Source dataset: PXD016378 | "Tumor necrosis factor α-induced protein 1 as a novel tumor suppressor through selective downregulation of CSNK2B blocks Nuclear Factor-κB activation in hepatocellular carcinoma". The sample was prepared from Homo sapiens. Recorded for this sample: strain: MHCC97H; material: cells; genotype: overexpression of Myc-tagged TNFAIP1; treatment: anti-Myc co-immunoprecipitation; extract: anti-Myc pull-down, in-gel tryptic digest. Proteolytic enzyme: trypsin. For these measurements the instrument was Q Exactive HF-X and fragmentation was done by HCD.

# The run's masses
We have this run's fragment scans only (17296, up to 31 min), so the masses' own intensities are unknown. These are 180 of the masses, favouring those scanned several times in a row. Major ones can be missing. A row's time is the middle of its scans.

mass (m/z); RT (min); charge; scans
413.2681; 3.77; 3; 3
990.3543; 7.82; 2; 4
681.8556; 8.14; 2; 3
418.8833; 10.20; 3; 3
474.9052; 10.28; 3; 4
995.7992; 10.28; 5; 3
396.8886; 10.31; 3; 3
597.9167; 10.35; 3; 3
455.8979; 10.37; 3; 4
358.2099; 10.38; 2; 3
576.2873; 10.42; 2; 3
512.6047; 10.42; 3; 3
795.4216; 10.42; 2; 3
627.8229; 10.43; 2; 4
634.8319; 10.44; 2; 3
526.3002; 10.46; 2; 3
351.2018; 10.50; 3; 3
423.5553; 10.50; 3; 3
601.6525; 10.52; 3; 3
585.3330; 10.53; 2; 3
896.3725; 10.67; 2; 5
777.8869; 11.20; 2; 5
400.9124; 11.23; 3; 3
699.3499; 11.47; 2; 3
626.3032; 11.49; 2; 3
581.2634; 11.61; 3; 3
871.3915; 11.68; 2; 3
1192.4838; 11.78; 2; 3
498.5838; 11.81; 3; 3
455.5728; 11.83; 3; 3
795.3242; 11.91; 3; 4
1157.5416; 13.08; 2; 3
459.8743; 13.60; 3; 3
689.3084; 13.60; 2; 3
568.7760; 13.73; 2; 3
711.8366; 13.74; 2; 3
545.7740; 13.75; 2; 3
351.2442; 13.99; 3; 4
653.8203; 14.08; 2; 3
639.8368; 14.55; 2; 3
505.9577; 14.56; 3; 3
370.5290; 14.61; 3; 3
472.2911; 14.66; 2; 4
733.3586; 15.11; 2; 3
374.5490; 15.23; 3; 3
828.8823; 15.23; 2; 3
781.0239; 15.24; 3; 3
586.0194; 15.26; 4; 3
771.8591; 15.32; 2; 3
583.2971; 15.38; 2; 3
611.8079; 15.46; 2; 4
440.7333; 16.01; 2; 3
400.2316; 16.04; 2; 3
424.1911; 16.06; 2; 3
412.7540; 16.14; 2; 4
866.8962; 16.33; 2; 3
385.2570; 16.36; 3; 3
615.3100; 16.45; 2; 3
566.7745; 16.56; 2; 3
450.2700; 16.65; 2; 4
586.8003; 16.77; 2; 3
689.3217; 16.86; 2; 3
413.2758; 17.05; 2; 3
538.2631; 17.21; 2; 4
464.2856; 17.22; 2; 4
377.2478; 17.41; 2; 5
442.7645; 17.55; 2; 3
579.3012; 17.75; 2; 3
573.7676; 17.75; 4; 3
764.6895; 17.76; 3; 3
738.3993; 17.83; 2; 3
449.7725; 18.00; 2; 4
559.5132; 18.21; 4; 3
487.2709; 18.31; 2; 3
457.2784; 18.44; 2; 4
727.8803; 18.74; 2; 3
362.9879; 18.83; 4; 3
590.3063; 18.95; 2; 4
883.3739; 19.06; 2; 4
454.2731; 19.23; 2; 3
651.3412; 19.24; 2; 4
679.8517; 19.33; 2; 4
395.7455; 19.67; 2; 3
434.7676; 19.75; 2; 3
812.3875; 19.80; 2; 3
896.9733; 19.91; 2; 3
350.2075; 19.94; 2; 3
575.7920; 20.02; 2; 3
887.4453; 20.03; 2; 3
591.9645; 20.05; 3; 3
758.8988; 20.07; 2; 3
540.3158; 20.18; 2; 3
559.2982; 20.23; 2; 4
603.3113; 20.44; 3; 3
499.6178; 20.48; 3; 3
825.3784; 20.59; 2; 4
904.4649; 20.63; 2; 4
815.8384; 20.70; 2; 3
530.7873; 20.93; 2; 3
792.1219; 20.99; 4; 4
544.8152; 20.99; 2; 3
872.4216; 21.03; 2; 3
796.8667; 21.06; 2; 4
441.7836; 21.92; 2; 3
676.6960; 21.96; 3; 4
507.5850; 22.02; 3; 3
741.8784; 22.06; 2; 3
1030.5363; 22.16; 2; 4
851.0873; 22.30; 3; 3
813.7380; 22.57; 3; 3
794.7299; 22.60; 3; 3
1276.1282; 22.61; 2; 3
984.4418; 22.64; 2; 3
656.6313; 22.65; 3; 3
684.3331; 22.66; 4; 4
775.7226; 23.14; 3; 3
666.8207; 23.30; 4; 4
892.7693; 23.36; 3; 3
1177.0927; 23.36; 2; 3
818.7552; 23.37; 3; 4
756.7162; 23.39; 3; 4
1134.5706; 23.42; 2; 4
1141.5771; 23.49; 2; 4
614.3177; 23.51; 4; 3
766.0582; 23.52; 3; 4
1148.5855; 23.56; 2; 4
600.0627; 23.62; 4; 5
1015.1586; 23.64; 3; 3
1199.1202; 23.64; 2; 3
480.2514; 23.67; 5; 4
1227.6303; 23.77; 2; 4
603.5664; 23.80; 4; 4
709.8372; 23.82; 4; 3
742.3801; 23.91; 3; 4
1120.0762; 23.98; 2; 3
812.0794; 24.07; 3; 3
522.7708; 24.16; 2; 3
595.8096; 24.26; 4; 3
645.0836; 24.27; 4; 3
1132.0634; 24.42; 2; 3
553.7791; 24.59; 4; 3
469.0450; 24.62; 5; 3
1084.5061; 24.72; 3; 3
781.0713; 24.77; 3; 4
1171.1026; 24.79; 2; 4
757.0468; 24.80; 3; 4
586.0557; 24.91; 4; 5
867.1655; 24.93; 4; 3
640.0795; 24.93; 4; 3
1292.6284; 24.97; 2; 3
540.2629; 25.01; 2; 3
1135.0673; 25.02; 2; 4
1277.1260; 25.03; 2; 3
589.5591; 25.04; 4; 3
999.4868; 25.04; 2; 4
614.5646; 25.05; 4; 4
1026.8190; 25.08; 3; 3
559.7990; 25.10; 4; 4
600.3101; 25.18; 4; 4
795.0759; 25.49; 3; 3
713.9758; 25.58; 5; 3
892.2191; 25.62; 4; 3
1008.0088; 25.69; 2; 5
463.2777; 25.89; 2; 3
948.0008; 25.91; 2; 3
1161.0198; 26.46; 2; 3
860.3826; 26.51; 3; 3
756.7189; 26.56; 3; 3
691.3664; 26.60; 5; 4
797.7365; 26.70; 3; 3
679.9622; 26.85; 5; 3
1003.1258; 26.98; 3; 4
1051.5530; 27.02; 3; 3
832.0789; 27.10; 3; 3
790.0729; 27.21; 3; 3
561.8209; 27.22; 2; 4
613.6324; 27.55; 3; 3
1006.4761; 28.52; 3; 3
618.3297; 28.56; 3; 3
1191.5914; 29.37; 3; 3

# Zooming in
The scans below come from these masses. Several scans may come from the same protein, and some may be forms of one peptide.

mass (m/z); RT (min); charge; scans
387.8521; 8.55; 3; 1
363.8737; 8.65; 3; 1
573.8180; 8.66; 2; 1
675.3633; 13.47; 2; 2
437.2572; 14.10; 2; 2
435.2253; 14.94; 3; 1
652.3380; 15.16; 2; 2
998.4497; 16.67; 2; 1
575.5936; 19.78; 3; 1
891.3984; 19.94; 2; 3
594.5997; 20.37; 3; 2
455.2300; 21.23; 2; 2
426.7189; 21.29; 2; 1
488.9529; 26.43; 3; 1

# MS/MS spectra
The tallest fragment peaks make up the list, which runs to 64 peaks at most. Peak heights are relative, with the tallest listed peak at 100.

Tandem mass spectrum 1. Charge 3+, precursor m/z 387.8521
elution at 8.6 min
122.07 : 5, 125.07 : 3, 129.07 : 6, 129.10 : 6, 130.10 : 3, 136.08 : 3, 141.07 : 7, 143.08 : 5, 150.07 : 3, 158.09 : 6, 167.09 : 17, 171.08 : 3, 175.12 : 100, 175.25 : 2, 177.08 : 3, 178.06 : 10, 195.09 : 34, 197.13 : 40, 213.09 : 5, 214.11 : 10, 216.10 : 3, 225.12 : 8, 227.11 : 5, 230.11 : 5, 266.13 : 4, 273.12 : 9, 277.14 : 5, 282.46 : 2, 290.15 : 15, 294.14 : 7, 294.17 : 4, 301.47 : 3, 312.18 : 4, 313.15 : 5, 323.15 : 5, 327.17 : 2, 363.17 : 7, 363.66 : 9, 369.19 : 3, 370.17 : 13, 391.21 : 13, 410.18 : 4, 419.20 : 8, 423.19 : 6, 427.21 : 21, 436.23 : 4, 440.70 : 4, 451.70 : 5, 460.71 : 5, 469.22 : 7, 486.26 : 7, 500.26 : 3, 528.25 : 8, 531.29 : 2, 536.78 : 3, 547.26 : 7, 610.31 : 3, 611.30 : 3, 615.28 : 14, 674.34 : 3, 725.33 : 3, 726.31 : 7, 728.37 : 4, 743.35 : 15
Matched peaks:
y2 290.15
y3 427.21
y3^2 214.11
y4 528.25
y5 615.28
y6 743.35
y7^2 440.70
y8^2 469.22
y8^3 313.15
b2 225.12
b4 419.20
b5 547.26
y2-17 273.12
y3-17 410.18
y6-18 725.33
y6-17 726.31
y6-18^2 363.17
y6-17^2 363.66
y8-17^2 460.71
a2 197.13
a4 391.21
int(GHQ) 323.15
int(LGHQ) 436.23
Candidate: (-17.03)-QLGHQSTHRD - 0.99
Protein: BTB/POZ domain-containing adapter for CUL3-mediated RhoA degradation protein 2 (TNFAIP1, Q13829)

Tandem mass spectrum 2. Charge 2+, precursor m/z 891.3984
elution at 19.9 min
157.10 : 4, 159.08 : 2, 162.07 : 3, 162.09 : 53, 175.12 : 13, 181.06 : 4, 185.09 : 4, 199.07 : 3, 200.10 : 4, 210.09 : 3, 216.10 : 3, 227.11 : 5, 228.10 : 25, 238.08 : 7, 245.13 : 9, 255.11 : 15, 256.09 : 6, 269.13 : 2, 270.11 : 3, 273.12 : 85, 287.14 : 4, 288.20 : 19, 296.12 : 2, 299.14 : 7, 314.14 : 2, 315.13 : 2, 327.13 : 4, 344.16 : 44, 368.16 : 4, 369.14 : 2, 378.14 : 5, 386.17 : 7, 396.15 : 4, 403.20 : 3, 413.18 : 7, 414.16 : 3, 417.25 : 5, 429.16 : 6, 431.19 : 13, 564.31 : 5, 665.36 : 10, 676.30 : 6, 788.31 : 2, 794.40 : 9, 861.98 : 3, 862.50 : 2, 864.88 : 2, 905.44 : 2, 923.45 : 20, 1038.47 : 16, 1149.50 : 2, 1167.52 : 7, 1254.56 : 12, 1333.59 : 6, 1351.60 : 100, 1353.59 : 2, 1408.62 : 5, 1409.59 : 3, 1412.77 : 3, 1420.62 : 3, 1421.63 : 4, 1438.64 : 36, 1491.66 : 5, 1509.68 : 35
Matched peaks:
y1 175.12
y2 288.20
y3 417.25
y4 564.31
y5 665.36
y6 794.40
y7 923.45
y8 1038.47
y9 1167.52
y10 1254.56
y11 1351.60
y11^2 676.30
y12 1438.64
y13 1509.68
b2 273.12
b3 344.16
b4 431.19
y7-18 905.44
y9-18 1149.50
y11-18 1333.59
y12-18 1420.62
y13-18 1491.66
b2-18 255.11
b2-17 256.09
b3-17 327.13
b4-18 413.18
b4-17 414.16
a2 245.13
int(SP-28) 157.10
int(AS) 159.08
int(SP) 185.09
int(QA) 200.10
int(QAS-18) 269.13
int(QAS) 287.14
int(PSE-18) 296.12
int(PSE) 314.14
int(PSED) 429.16
y12-18 13C 1421.63
Candidate: (+57.02)-SQASPSEDEETFELR - 0.65
Protein: BTB/POZ domain-containing adapter for CUL3-mediated RhoA degradation protein 2 (TNFAIP1, Q13829), if the peptide is right

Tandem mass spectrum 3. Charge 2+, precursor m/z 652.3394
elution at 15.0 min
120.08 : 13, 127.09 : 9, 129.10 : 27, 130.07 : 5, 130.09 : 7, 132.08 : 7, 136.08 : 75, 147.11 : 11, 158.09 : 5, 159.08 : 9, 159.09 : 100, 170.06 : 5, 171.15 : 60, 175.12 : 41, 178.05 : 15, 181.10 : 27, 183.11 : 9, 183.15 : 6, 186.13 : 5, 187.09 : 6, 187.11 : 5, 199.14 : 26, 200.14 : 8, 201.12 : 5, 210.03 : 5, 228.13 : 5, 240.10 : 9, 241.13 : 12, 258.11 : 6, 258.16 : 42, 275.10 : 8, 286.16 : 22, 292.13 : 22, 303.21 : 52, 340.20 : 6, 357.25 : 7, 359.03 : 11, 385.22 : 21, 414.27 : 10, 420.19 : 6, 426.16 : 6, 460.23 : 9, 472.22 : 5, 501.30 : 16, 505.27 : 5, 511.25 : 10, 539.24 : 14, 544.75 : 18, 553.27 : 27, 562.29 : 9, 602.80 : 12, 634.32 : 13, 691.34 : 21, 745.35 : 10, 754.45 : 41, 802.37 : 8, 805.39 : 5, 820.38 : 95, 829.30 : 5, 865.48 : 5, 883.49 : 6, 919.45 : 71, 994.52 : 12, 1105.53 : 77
Matched peaks:
y1 175.12
y2 303.21
y4 562.29
y5 691.34
y6 820.38
y7 919.45
y7^2 460.23
y8 1105.53
y8^2 553.27
y9^2 602.80
b2 199.14
b3 385.22
y1-17 158.09
y6-18 802.37
y8-17^2 544.75
a2 171.15
int(VW-28) 258.16
int(VW) 286.16
W immonium 159.09
Candidate: VVWVEESD(+57.02)KR - 0.35 / VVWVEE(+57.02)SDKR - 0.25 / VVWVE(+57.02)ESDKR - 0.15
Same sequence; the site is what is uncertain.
Protein: ATP-dependent RNA helicase DDX3X (DDX3X, O00571), if the peptide is right

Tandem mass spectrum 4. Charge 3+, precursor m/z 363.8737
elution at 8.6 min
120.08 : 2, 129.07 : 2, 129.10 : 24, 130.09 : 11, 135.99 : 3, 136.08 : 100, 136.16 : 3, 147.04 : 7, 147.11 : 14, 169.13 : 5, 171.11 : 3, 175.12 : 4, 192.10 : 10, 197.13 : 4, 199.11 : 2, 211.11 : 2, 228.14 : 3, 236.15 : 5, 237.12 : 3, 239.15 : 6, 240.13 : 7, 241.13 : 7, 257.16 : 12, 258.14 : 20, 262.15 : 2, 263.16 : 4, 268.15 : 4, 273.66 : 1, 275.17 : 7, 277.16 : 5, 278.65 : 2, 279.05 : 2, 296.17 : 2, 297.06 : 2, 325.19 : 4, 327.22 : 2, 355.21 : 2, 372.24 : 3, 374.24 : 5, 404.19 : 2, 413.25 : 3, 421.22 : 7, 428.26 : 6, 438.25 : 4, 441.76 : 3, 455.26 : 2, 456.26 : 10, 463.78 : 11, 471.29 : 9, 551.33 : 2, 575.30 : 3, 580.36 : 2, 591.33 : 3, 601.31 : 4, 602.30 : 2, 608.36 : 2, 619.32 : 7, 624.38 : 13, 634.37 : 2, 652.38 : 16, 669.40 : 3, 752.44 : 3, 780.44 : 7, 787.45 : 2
Matched peaks:
y1 147.11
y2 275.17
y3 374.24
y4 471.29
y4^2 236.15
y6 669.40
y7^2 413.25
y8^2 463.78
b3 421.22
b3^2 211.11
b5 619.32
y1-18 129.10
y1-17 130.09
y2-18 257.16
y2-17 258.14
y8-17^2 455.26
b3-17 404.19
b5-18 601.31
b5-17 602.30
a2 237.12
a5 591.33
int(PV-28) 169.13
int(PT-28) 171.11
int(PV) 197.13
int(PT) 199.11
int(VQ) 228.14
int(PVQ) 325.19
int(TRP) 355.21
int(TRPT) 456.26
Y immonium 136.08
Candidate: YTRPTPVQK - 0.99
Protein: ATP-dependent RNA helicase DDX3X (DDX3X, O00571) (or a close relative)

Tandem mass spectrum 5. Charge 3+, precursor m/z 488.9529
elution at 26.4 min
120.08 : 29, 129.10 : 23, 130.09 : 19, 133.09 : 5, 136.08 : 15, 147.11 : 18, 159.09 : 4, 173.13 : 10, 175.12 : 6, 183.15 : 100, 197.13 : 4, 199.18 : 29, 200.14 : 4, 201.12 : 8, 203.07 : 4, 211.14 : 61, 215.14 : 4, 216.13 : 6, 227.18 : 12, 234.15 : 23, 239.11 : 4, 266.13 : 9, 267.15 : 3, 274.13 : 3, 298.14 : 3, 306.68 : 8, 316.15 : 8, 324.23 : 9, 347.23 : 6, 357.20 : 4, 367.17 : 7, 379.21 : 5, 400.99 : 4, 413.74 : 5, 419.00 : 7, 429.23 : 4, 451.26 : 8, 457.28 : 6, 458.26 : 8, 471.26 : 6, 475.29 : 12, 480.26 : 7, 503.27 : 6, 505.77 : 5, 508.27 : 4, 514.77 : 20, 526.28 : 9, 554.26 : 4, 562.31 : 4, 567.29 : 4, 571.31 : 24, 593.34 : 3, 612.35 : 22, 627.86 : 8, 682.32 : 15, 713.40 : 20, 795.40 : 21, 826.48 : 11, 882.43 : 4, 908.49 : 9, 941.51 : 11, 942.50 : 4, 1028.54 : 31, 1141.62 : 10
Matched peaks:
y1 147.11
y2 234.15
y3 347.23
y4 475.29
y5 612.35
y5^2 306.68
y6 713.40
y6^2 357.20
y7 826.48
y7^2 413.74
y8 941.51
y8^2 471.26
y9 1028.54
y9^2 514.77
y10 1141.62
y10^2 571.31
y11^2 627.86
y12^3 451.26
b2 211.14
b3 324.23
y1-18 129.10
y1-17 130.09
y2-18 216.13
y4-18 457.28
y4-17 458.26
y9-18^2 505.77
y10-18^2 562.31
a2 183.15
int(LS-28) 173.13
int(LT-18) 197.13
int(LL-28) 199.18
int(LS) 201.12
int(SD) 203.07
int(LT) 215.14
int(LL) 227.18
int(TH) 239.11
int(HQ) 266.13
int(LSD-18) 298.14
int(LSD) 316.15
int(THQ) 367.17
int(HQI) 379.21
int(LLSD) 429.23
int(LTHQ) 480.26
int(PLLSD) 526.28
Candidate: IPLLSDLTHQISK - 0.99
Protein: Peroxiredoxin-4 (PRDX4, Q13162)

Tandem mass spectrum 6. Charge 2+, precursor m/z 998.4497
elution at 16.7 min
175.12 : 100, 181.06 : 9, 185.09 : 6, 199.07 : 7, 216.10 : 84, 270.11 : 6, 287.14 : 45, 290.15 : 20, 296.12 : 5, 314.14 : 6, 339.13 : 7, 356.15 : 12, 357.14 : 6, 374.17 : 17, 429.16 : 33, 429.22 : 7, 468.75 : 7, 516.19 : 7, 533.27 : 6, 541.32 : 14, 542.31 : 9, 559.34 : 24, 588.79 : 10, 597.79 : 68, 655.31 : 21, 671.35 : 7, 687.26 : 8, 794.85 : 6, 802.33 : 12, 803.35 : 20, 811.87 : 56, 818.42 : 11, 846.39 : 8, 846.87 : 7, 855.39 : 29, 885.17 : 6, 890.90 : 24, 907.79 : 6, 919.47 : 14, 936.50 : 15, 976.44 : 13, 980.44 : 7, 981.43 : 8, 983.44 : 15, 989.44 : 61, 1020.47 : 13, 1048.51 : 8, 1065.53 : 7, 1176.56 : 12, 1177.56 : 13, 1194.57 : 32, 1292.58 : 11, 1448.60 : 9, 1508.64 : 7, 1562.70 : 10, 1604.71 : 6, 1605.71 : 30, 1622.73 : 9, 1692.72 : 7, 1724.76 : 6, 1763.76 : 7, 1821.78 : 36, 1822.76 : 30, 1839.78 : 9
Matched peaks:
y1 175.12
y2 290.15
y4 559.34
y7 936.50
y8 1065.53
y8^2 533.27
y9 1194.57
y9^2 597.79
y10^2 655.31
y13 1622.73
y13^2 811.87
y14^2 855.39
y15^2 890.90
b2 216.10
b3 287.14
b4 374.17
b8 802.33
b16 1821.78
y3-17 429.22
y4-18 541.32
y4-17 542.31
y5-17 671.35
y6-17 818.42
y7-17 919.47
y8-17 1048.51
y9-18 1176.56
y9-17 1177.56
y9-18^2 588.79
y10-17 1292.58
y12-17 1508.64
y13-18 1604.71
y13-17 1605.71
y13-17^2 803.35
y14-17 1692.72
y14-18^2 846.39
y14-17^2 846.87
y15-17 1763.76
b2-17 199.07
b3-17 270.11
b4-18 356.15
b4-17 357.14
parent-18^2 989.44
int(SP) 185.09
int(PSE-18) 296.12
int(PSE) 314.14
int(PSED) 429.16
Candidate: SQASPSEDEETFELRDR - 0.99
Protein: BTB/POZ domain-containing adapter for CUL3-mediated RhoA degradation protein 2 (TNFAIP1, Q13829)

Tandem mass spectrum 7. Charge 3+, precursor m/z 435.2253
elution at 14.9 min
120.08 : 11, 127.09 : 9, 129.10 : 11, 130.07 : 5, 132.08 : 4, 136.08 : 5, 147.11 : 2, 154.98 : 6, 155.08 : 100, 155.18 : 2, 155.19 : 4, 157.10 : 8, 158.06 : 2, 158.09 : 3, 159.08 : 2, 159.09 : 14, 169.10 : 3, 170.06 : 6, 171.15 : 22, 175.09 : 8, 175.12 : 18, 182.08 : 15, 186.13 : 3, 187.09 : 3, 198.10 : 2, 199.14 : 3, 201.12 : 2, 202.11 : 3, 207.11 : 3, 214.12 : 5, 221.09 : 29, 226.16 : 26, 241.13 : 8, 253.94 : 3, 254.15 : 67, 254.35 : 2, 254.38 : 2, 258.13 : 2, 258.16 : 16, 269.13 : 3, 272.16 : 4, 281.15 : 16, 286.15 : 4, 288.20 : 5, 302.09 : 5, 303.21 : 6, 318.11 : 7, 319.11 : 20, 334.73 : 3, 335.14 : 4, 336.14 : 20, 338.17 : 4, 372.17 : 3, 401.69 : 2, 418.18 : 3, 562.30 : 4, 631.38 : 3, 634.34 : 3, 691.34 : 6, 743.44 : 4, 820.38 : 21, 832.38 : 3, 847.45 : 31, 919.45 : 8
Matched peaks:
y1 175.12
y2 303.21
y4 562.30
y5 691.34
y6 820.38
y7 919.45
b2 199.14
y1-17 158.09
y6-18^2 401.69
a2 171.15
W immonium 159.09
Candidate: VVWVEESD(+57.02)KR - 0.70
Protein: ATP-dependent RNA helicase DDX3X (DDX3X, O00571), if the peptide is right

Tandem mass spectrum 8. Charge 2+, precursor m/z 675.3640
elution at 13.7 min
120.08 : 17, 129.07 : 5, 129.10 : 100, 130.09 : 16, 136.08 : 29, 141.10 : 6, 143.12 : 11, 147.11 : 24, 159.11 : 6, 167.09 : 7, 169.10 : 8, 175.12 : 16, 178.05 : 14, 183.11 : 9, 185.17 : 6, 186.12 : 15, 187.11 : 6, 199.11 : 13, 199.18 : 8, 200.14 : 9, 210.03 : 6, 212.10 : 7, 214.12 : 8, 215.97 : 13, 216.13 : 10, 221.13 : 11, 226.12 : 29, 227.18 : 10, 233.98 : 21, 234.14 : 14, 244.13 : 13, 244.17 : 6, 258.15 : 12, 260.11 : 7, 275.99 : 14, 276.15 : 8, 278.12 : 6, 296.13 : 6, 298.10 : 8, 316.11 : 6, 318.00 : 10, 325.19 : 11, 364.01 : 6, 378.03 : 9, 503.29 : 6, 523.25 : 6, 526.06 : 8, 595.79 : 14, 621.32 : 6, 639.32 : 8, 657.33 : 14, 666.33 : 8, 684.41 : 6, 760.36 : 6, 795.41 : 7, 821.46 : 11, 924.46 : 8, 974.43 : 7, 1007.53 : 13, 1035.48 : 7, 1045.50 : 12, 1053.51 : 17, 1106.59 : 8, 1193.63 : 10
Matched peaks:
y1 147.11
y2 234.14
y6 684.41
y7 821.46
y9 1007.53
y10 1106.59
y11 1193.63
b2 244.13
b6 666.33
y1-17 130.09
b2-18 226.12
b3-18 325.19
a1 129.10
a2 216.13
int(SVA) 258.15
Candidate: (+57.02)-VSVADHSLHLSK - 0.85
Protein: Peroxiredoxin-4 (PRDX4, Q13162)

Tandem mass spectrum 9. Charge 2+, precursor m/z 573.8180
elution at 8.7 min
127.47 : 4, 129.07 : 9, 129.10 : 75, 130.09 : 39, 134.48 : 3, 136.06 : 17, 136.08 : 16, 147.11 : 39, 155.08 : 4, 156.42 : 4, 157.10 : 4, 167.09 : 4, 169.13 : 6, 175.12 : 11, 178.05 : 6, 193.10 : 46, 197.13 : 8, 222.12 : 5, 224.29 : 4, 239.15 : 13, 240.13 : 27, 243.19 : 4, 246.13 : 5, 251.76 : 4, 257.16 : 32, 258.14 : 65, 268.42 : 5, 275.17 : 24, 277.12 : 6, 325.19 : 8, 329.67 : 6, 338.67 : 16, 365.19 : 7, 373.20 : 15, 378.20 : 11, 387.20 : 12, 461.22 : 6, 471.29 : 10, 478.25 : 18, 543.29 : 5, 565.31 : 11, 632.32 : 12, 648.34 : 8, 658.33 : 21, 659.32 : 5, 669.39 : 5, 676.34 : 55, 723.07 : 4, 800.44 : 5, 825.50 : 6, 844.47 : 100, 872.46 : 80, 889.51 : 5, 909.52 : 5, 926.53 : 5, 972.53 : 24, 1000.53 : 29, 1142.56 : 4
Against scan 4, this peptide measures about 57.02 Da heavier. Shared peaks include that scan's y1, y2, y4 and y6. Moved by the same mass: scan 4's b3 to 478.25, b5 to 676.34.
Matched peaks:
y1 147.11
y2 275.17
y4 471.29
y6 669.39
y7 825.50
y8 926.53
b3 478.25
b5 676.34
b5^2 338.67
b6^2 387.20
b7 872.46
b8 1000.53
y1-18 129.10
y1-17 130.09
y2-18 257.16
y2-17 258.14
y8-17 909.52
b3-17 461.22
b5-18 658.33
b5-17 659.32
b5-18^2 329.67
b6-18^2 378.20
a1 193.10
a7 844.47
a8 972.53
parent-17^2 565.31
int(PV-28) 169.13
int(PV) 197.13
int(PVQ) 325.19
Y immonium 136.08
Candidate: (+57.02)-YTRPTPVQK - 0.85
Protein: ATP-dependent RNA helicase DDX3X (DDX3X, O00571) (or a close relative)

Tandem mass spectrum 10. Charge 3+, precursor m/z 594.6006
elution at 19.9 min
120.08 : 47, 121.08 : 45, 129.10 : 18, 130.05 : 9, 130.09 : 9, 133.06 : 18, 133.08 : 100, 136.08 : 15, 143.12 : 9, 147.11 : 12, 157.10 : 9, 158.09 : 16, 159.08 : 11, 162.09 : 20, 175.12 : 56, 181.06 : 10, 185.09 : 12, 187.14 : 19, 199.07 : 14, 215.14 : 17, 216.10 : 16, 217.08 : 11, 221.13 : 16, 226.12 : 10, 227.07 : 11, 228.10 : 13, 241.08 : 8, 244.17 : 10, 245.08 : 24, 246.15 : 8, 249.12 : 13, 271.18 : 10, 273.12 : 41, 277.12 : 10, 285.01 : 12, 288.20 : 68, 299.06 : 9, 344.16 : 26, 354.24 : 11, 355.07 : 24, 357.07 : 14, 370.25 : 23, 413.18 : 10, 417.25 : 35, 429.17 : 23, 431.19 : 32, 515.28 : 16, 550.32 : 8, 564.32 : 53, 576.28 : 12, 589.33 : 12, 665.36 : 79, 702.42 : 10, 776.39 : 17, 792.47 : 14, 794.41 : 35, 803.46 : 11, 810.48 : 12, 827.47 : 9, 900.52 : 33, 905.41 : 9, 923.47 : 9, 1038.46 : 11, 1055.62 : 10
Matched peaks:
y1 175.12
y2 288.20
y3 417.25
y4 564.32
y5 665.36
y6 794.41
b2 273.12
b3 344.16
b4 431.19
y1-17 158.09
y2-17 271.18
y6-18 776.39
b4-18 413.18
int(SP-28) 157.10
int(AS) 159.08
int(SP) 185.09
int(SE-18) 199.07
int(SE) 217.08
int(TF-28) 221.13
int(ED-18) 227.07
int(ED) 245.08
int(TF) 249.12
int(FE) 277.12
int(PSED) 429.17
F immonium 120.08
Candidate: (+57.02)-SQASPSEDEETFELR - 0.70
Protein: BTB/POZ domain-containing adapter for CUL3-mediated RhoA degradation protein 2 (TNFAIP1, Q13829), if the peptide is right

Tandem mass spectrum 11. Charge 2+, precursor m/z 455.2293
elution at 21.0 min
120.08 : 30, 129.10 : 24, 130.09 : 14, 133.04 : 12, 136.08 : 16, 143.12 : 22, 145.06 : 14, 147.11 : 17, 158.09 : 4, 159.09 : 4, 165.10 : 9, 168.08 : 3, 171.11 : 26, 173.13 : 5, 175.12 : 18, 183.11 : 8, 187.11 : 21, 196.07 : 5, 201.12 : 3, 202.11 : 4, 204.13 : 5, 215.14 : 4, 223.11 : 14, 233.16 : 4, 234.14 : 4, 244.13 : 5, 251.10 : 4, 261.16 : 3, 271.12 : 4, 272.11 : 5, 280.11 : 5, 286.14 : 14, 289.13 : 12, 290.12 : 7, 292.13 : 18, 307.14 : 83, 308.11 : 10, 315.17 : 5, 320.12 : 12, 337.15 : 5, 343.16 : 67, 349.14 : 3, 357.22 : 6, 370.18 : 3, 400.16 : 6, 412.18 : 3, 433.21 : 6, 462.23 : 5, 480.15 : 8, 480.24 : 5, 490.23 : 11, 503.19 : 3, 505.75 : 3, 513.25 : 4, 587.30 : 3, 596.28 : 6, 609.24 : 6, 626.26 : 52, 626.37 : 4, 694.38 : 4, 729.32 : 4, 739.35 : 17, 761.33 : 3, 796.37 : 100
Matched peaks:
y1 147.11
y2 307.14
y4 626.26
y5 739.35
y5^2 370.18
y6 796.37
b2 171.11
y1-18 129.10
y1-17 130.09
y2-18 289.13
y2-17 290.12
y4-17 609.24
a2 143.12
int(FC(+57.02)-28) 280.11
int(LD(+57.02)) 286.14
int(D(+57.02)F-28) 292.13
int(FC(+57.02)) 308.11
int(D(+57.02)F) 320.12
int(GLD(+57.02)) 343.16
int(LD(+57.02)F) 433.21
int(D(+57.02)FC(+57.02)) 480.15
int(GLD(+57.02)F) 490.23
F immonium 120.08
C(cam) immonium 133.04
Candidate: IGLD(+57.02)FC(+57.02)K - 0.75
Protein: ATP-dependent RNA helicase DDX3X (DDX3X, O00571) (or a close relative), if the peptide is right

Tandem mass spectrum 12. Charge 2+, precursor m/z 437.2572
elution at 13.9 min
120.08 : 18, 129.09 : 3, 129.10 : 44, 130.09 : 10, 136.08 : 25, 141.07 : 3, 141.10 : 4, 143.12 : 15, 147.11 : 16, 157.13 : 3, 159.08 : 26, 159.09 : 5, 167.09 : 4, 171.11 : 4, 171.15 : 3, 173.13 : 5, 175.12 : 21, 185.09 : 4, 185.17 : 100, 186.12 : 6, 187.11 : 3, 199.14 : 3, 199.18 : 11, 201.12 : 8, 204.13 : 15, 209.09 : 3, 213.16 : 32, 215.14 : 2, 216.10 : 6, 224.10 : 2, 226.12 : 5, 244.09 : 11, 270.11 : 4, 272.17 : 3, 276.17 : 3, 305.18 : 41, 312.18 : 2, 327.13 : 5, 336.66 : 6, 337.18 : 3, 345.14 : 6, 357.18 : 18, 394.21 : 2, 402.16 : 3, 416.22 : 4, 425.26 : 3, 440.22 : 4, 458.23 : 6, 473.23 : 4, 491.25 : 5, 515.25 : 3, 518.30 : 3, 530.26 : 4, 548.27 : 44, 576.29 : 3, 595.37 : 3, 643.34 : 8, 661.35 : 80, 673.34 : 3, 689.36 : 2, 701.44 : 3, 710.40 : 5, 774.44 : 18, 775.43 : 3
Matched peaks:
y1 147.11
y2 204.13
y3 305.18
y4 491.25
y5 548.27
y6 661.35
y7 774.44
b2 213.16
y1-18 129.10
y1-17 130.09
y2-18 186.12
y2-17 187.11
y4-18 473.23
y5-18 530.26
y6-18 643.34
a2 185.17
int(TG-18) 141.07
int(LG-28) 143.12
int(TG) 159.08
int(LG) 171.11
int(GE(+57.02)-28) 216.10
int(GE(+57.02)) 244.09
int(GE(+57.02)T-18) 327.13
int(GE(+57.02)T) 345.14
int(LGE(+57.02)) 357.18
int(GE(+57.02)TG) 402.16
int(LGE(+57.02)T) 458.23
Candidate: VLLGE(+57.02)TGK - 0.90
Protein: Small ribosomal subunit protein uS17 (RPS11, P62280)

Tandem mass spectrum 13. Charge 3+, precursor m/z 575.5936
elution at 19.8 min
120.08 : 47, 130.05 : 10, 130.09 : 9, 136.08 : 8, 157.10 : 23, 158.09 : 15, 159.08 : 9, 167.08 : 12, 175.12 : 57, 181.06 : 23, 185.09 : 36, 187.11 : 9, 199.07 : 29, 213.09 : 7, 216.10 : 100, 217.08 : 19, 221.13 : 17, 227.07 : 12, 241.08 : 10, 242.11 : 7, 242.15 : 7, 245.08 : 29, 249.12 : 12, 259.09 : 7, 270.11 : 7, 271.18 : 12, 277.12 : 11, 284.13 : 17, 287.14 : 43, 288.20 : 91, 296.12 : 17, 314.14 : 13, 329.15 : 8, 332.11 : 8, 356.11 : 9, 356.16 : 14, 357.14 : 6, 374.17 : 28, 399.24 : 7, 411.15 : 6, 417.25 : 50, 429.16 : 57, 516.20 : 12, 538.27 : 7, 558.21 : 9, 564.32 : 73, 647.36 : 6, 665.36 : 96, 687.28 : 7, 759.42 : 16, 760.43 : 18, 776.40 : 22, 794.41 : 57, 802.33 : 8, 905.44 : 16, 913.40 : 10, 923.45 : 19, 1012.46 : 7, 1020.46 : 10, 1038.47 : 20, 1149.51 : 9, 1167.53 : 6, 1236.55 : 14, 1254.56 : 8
Compared with scan 6, the neutral mass is about 271.13 Da lighter. Shared peaks include scan 6's b2, b3, b4 and y1. Moved by the same mass: that scan's y4 to 288.20 (y2 here), y7 to 665.36 (y5 here), y8 to 794.41 (y6 here), y9 to 923.45 (y7 here).
Matched peaks:
y1 175.12
y2 288.20
y3 417.25
y4 564.32
y5 665.36
y6 794.41
y7 923.45
y8 1038.47
y10 1254.56
b2 216.10
b3 287.14
b4 374.17
y1-17 158.09
y2-17 271.18
y3-18 399.24
y5-18 647.36
y6-18 776.40
y7-18 905.44
y8-18 1020.46
y9-18 1149.51
b2-17 199.07
b3-17 270.11
b4-18 356.16
b4-17 357.14
int(SP-28) 157.10
int(AS) 159.08
int(SP-18) 167.08
int(SP) 185.09
int(SE) 217.08
int(TF-28) 221.13
int(ED-18) 227.07
int(EE-18) 241.08
int(ED) 245.08
int(TF) 249.12
int(EE) 259.09
int(FE) 277.12
int(PSE-18) 296.12
int(PSE) 314.14
int(SED) 332.11
int(PSED) 429.16
int(PSEDE) 558.21
F immonium 120.08
Candidate: SQASPSEDEETFELR - 0.99
Protein: BTB/POZ domain-containing adapter for CUL3-mediated RhoA degradation protein 2 (TNFAIP1, Q13829)

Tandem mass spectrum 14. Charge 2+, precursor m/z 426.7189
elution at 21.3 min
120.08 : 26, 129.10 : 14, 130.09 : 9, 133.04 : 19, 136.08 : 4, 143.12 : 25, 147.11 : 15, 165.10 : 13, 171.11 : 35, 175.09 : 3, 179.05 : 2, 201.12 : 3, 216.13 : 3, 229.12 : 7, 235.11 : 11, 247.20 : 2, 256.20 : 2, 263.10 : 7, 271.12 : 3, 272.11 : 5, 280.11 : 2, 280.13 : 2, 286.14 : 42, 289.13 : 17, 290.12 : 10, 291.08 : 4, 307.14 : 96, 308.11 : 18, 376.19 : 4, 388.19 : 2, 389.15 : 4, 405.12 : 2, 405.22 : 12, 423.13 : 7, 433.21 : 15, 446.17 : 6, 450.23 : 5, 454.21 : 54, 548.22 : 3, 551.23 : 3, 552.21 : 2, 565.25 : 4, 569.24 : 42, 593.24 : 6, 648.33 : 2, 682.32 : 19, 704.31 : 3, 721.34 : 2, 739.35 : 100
Matched peaks:
y1 147.11
y2 307.14
y3 454.21
y4 569.24
y5 682.32
y6 739.35
b2 171.11
y1-18 129.10
y1-17 130.09
y2-18 289.13
y2-17 290.12
y4-18 551.23
y4-17 552.21
y6-18 721.34
a2 143.12
int(LD-28) 201.12
int(LD) 229.12
int(DF-28) 235.11
int(DF) 263.10
int(GLD) 286.14
int(FC(+57.02)) 308.11
int(LDF) 376.19
int(DFC(+57.02)) 423.13
int(GLDF) 433.21
F immonium 120.08
C(cam) immonium 133.04
Candidate: IGLDFC(+57.02)K - 0.99
Protein: ATP-dependent RNA helicase DDX3X (DDX3X, O00571) (or a close relative)

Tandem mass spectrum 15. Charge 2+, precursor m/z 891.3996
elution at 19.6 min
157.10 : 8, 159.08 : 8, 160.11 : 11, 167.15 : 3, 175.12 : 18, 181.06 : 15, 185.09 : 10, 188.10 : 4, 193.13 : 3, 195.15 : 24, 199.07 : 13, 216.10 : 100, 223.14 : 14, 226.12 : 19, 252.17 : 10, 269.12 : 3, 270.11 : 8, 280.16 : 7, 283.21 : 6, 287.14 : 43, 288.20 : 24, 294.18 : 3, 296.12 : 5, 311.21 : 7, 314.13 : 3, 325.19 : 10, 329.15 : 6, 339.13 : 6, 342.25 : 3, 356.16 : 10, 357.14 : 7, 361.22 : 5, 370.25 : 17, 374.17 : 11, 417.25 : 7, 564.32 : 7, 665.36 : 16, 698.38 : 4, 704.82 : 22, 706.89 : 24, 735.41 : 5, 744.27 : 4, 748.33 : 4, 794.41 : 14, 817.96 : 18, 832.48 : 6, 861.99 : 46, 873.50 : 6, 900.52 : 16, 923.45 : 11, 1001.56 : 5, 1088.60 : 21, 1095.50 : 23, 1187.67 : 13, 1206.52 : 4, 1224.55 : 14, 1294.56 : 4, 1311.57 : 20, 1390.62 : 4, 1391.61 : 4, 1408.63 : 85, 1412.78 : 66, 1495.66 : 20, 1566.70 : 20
Compared with scan 13, this peptide measures about 57.03 Da heavier. Recurring here: scan 13's b4, y1, y2, y3, y4, y5, y6 and y7. Moved by the same mass: that scan's y8 to 1095.50, y10 to 1311.57.
Matched peaks:
y1 175.12
y2 288.20
y3 417.25
y4 564.32
y5 665.36
y6 794.41
y7 923.45
y8 1095.50
y9 1224.55
y10 1311.57
y11 1408.63
y11^2 704.82
y12 1495.66
y12^2 748.33
y13 1566.70
b2 216.10
b3 287.14
b4 374.17
y9-18 1206.52
y11-18 1390.62
y11-17 1391.61
b2-17 199.07
b3-18 269.12
b3-17 270.11
b4-18 356.16
b4-17 357.14
a2 188.10
int(SP-28) 157.10
int(AS) 159.08
int(SP) 185.09
int(PSE-18) 296.12
int(PSE) 314.13
int(PSED(+57.02)EE) 744.27
Candidate: SQASPSED(+57.02)EETFELR - 0.90
Protein: BTB/POZ domain-containing adapter for CUL3-mediated RhoA degradation protein 2 (TNFAIP1, Q13829)

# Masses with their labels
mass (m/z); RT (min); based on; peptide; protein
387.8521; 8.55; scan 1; (-17.03)-QLGHQSTHRD; TNFAIP1
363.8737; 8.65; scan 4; YTRPTPVQK; DDX3X (or a close relative)
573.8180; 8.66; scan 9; (+57.02)-YTRPTPVQK; DDX3X (or a close relative)
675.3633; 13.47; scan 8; (+57.02)-VSVADHSLHLSK; PRDX4
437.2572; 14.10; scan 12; VLLGE(+57.02)TGK; RPS11
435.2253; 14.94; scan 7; VVWVEESD(+57.02)KR (uncertain); DDX3X, if the peptide is right
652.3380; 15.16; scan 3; VVWVEESD(+57.02)KR (only a guess); DDX3X, if the peptide is right
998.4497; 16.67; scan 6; SQASPSEDEETFELRDR; TNFAIP1
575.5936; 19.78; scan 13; SQASPSEDEETFELR; TNFAIP1
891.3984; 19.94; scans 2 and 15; SQASPSED(+57.02)EETFELR; TNFAIP1
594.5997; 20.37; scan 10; (+57.02)-SQASPSEDEETFELR (uncertain); TNFAIP1, if the peptide is right
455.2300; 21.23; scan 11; IGLD(+57.02)FC(+57.02)K (uncertain); DDX3X (or a close relative), if the peptide is right
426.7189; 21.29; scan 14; IGLDFC(+57.02)K; DDX3X (or a close relative)
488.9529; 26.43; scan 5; IPLLSDLTHQISK; PRDX4

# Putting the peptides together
- Scans 1, 6, 13 and 15: 3 peptides of BTB/POZ domain-containing adapter for CUL3-mediated RhoA degradation protein 2 (TNFAIP1, Q13829). These scans cover residues 275-291 and 307-316 of its 316 residues. Scans 2 and 10 may belong here too.
- Scans 4, 9 and 14: 2 peptides of ATP-dependent RNA helicase DDX3X (DDX3X, O00571). These scans cover residues 200-208 and 336-342 of its 662 residues. Each could also come from a close relative. Scans 3, 7 and 11 may belong here too.
- Scans 5 and 8: 2 peptides of Peroxiredoxin-4 (PRDX4, Q13162). These scans cover residues 67-78 and 174-186 of its 271 residues.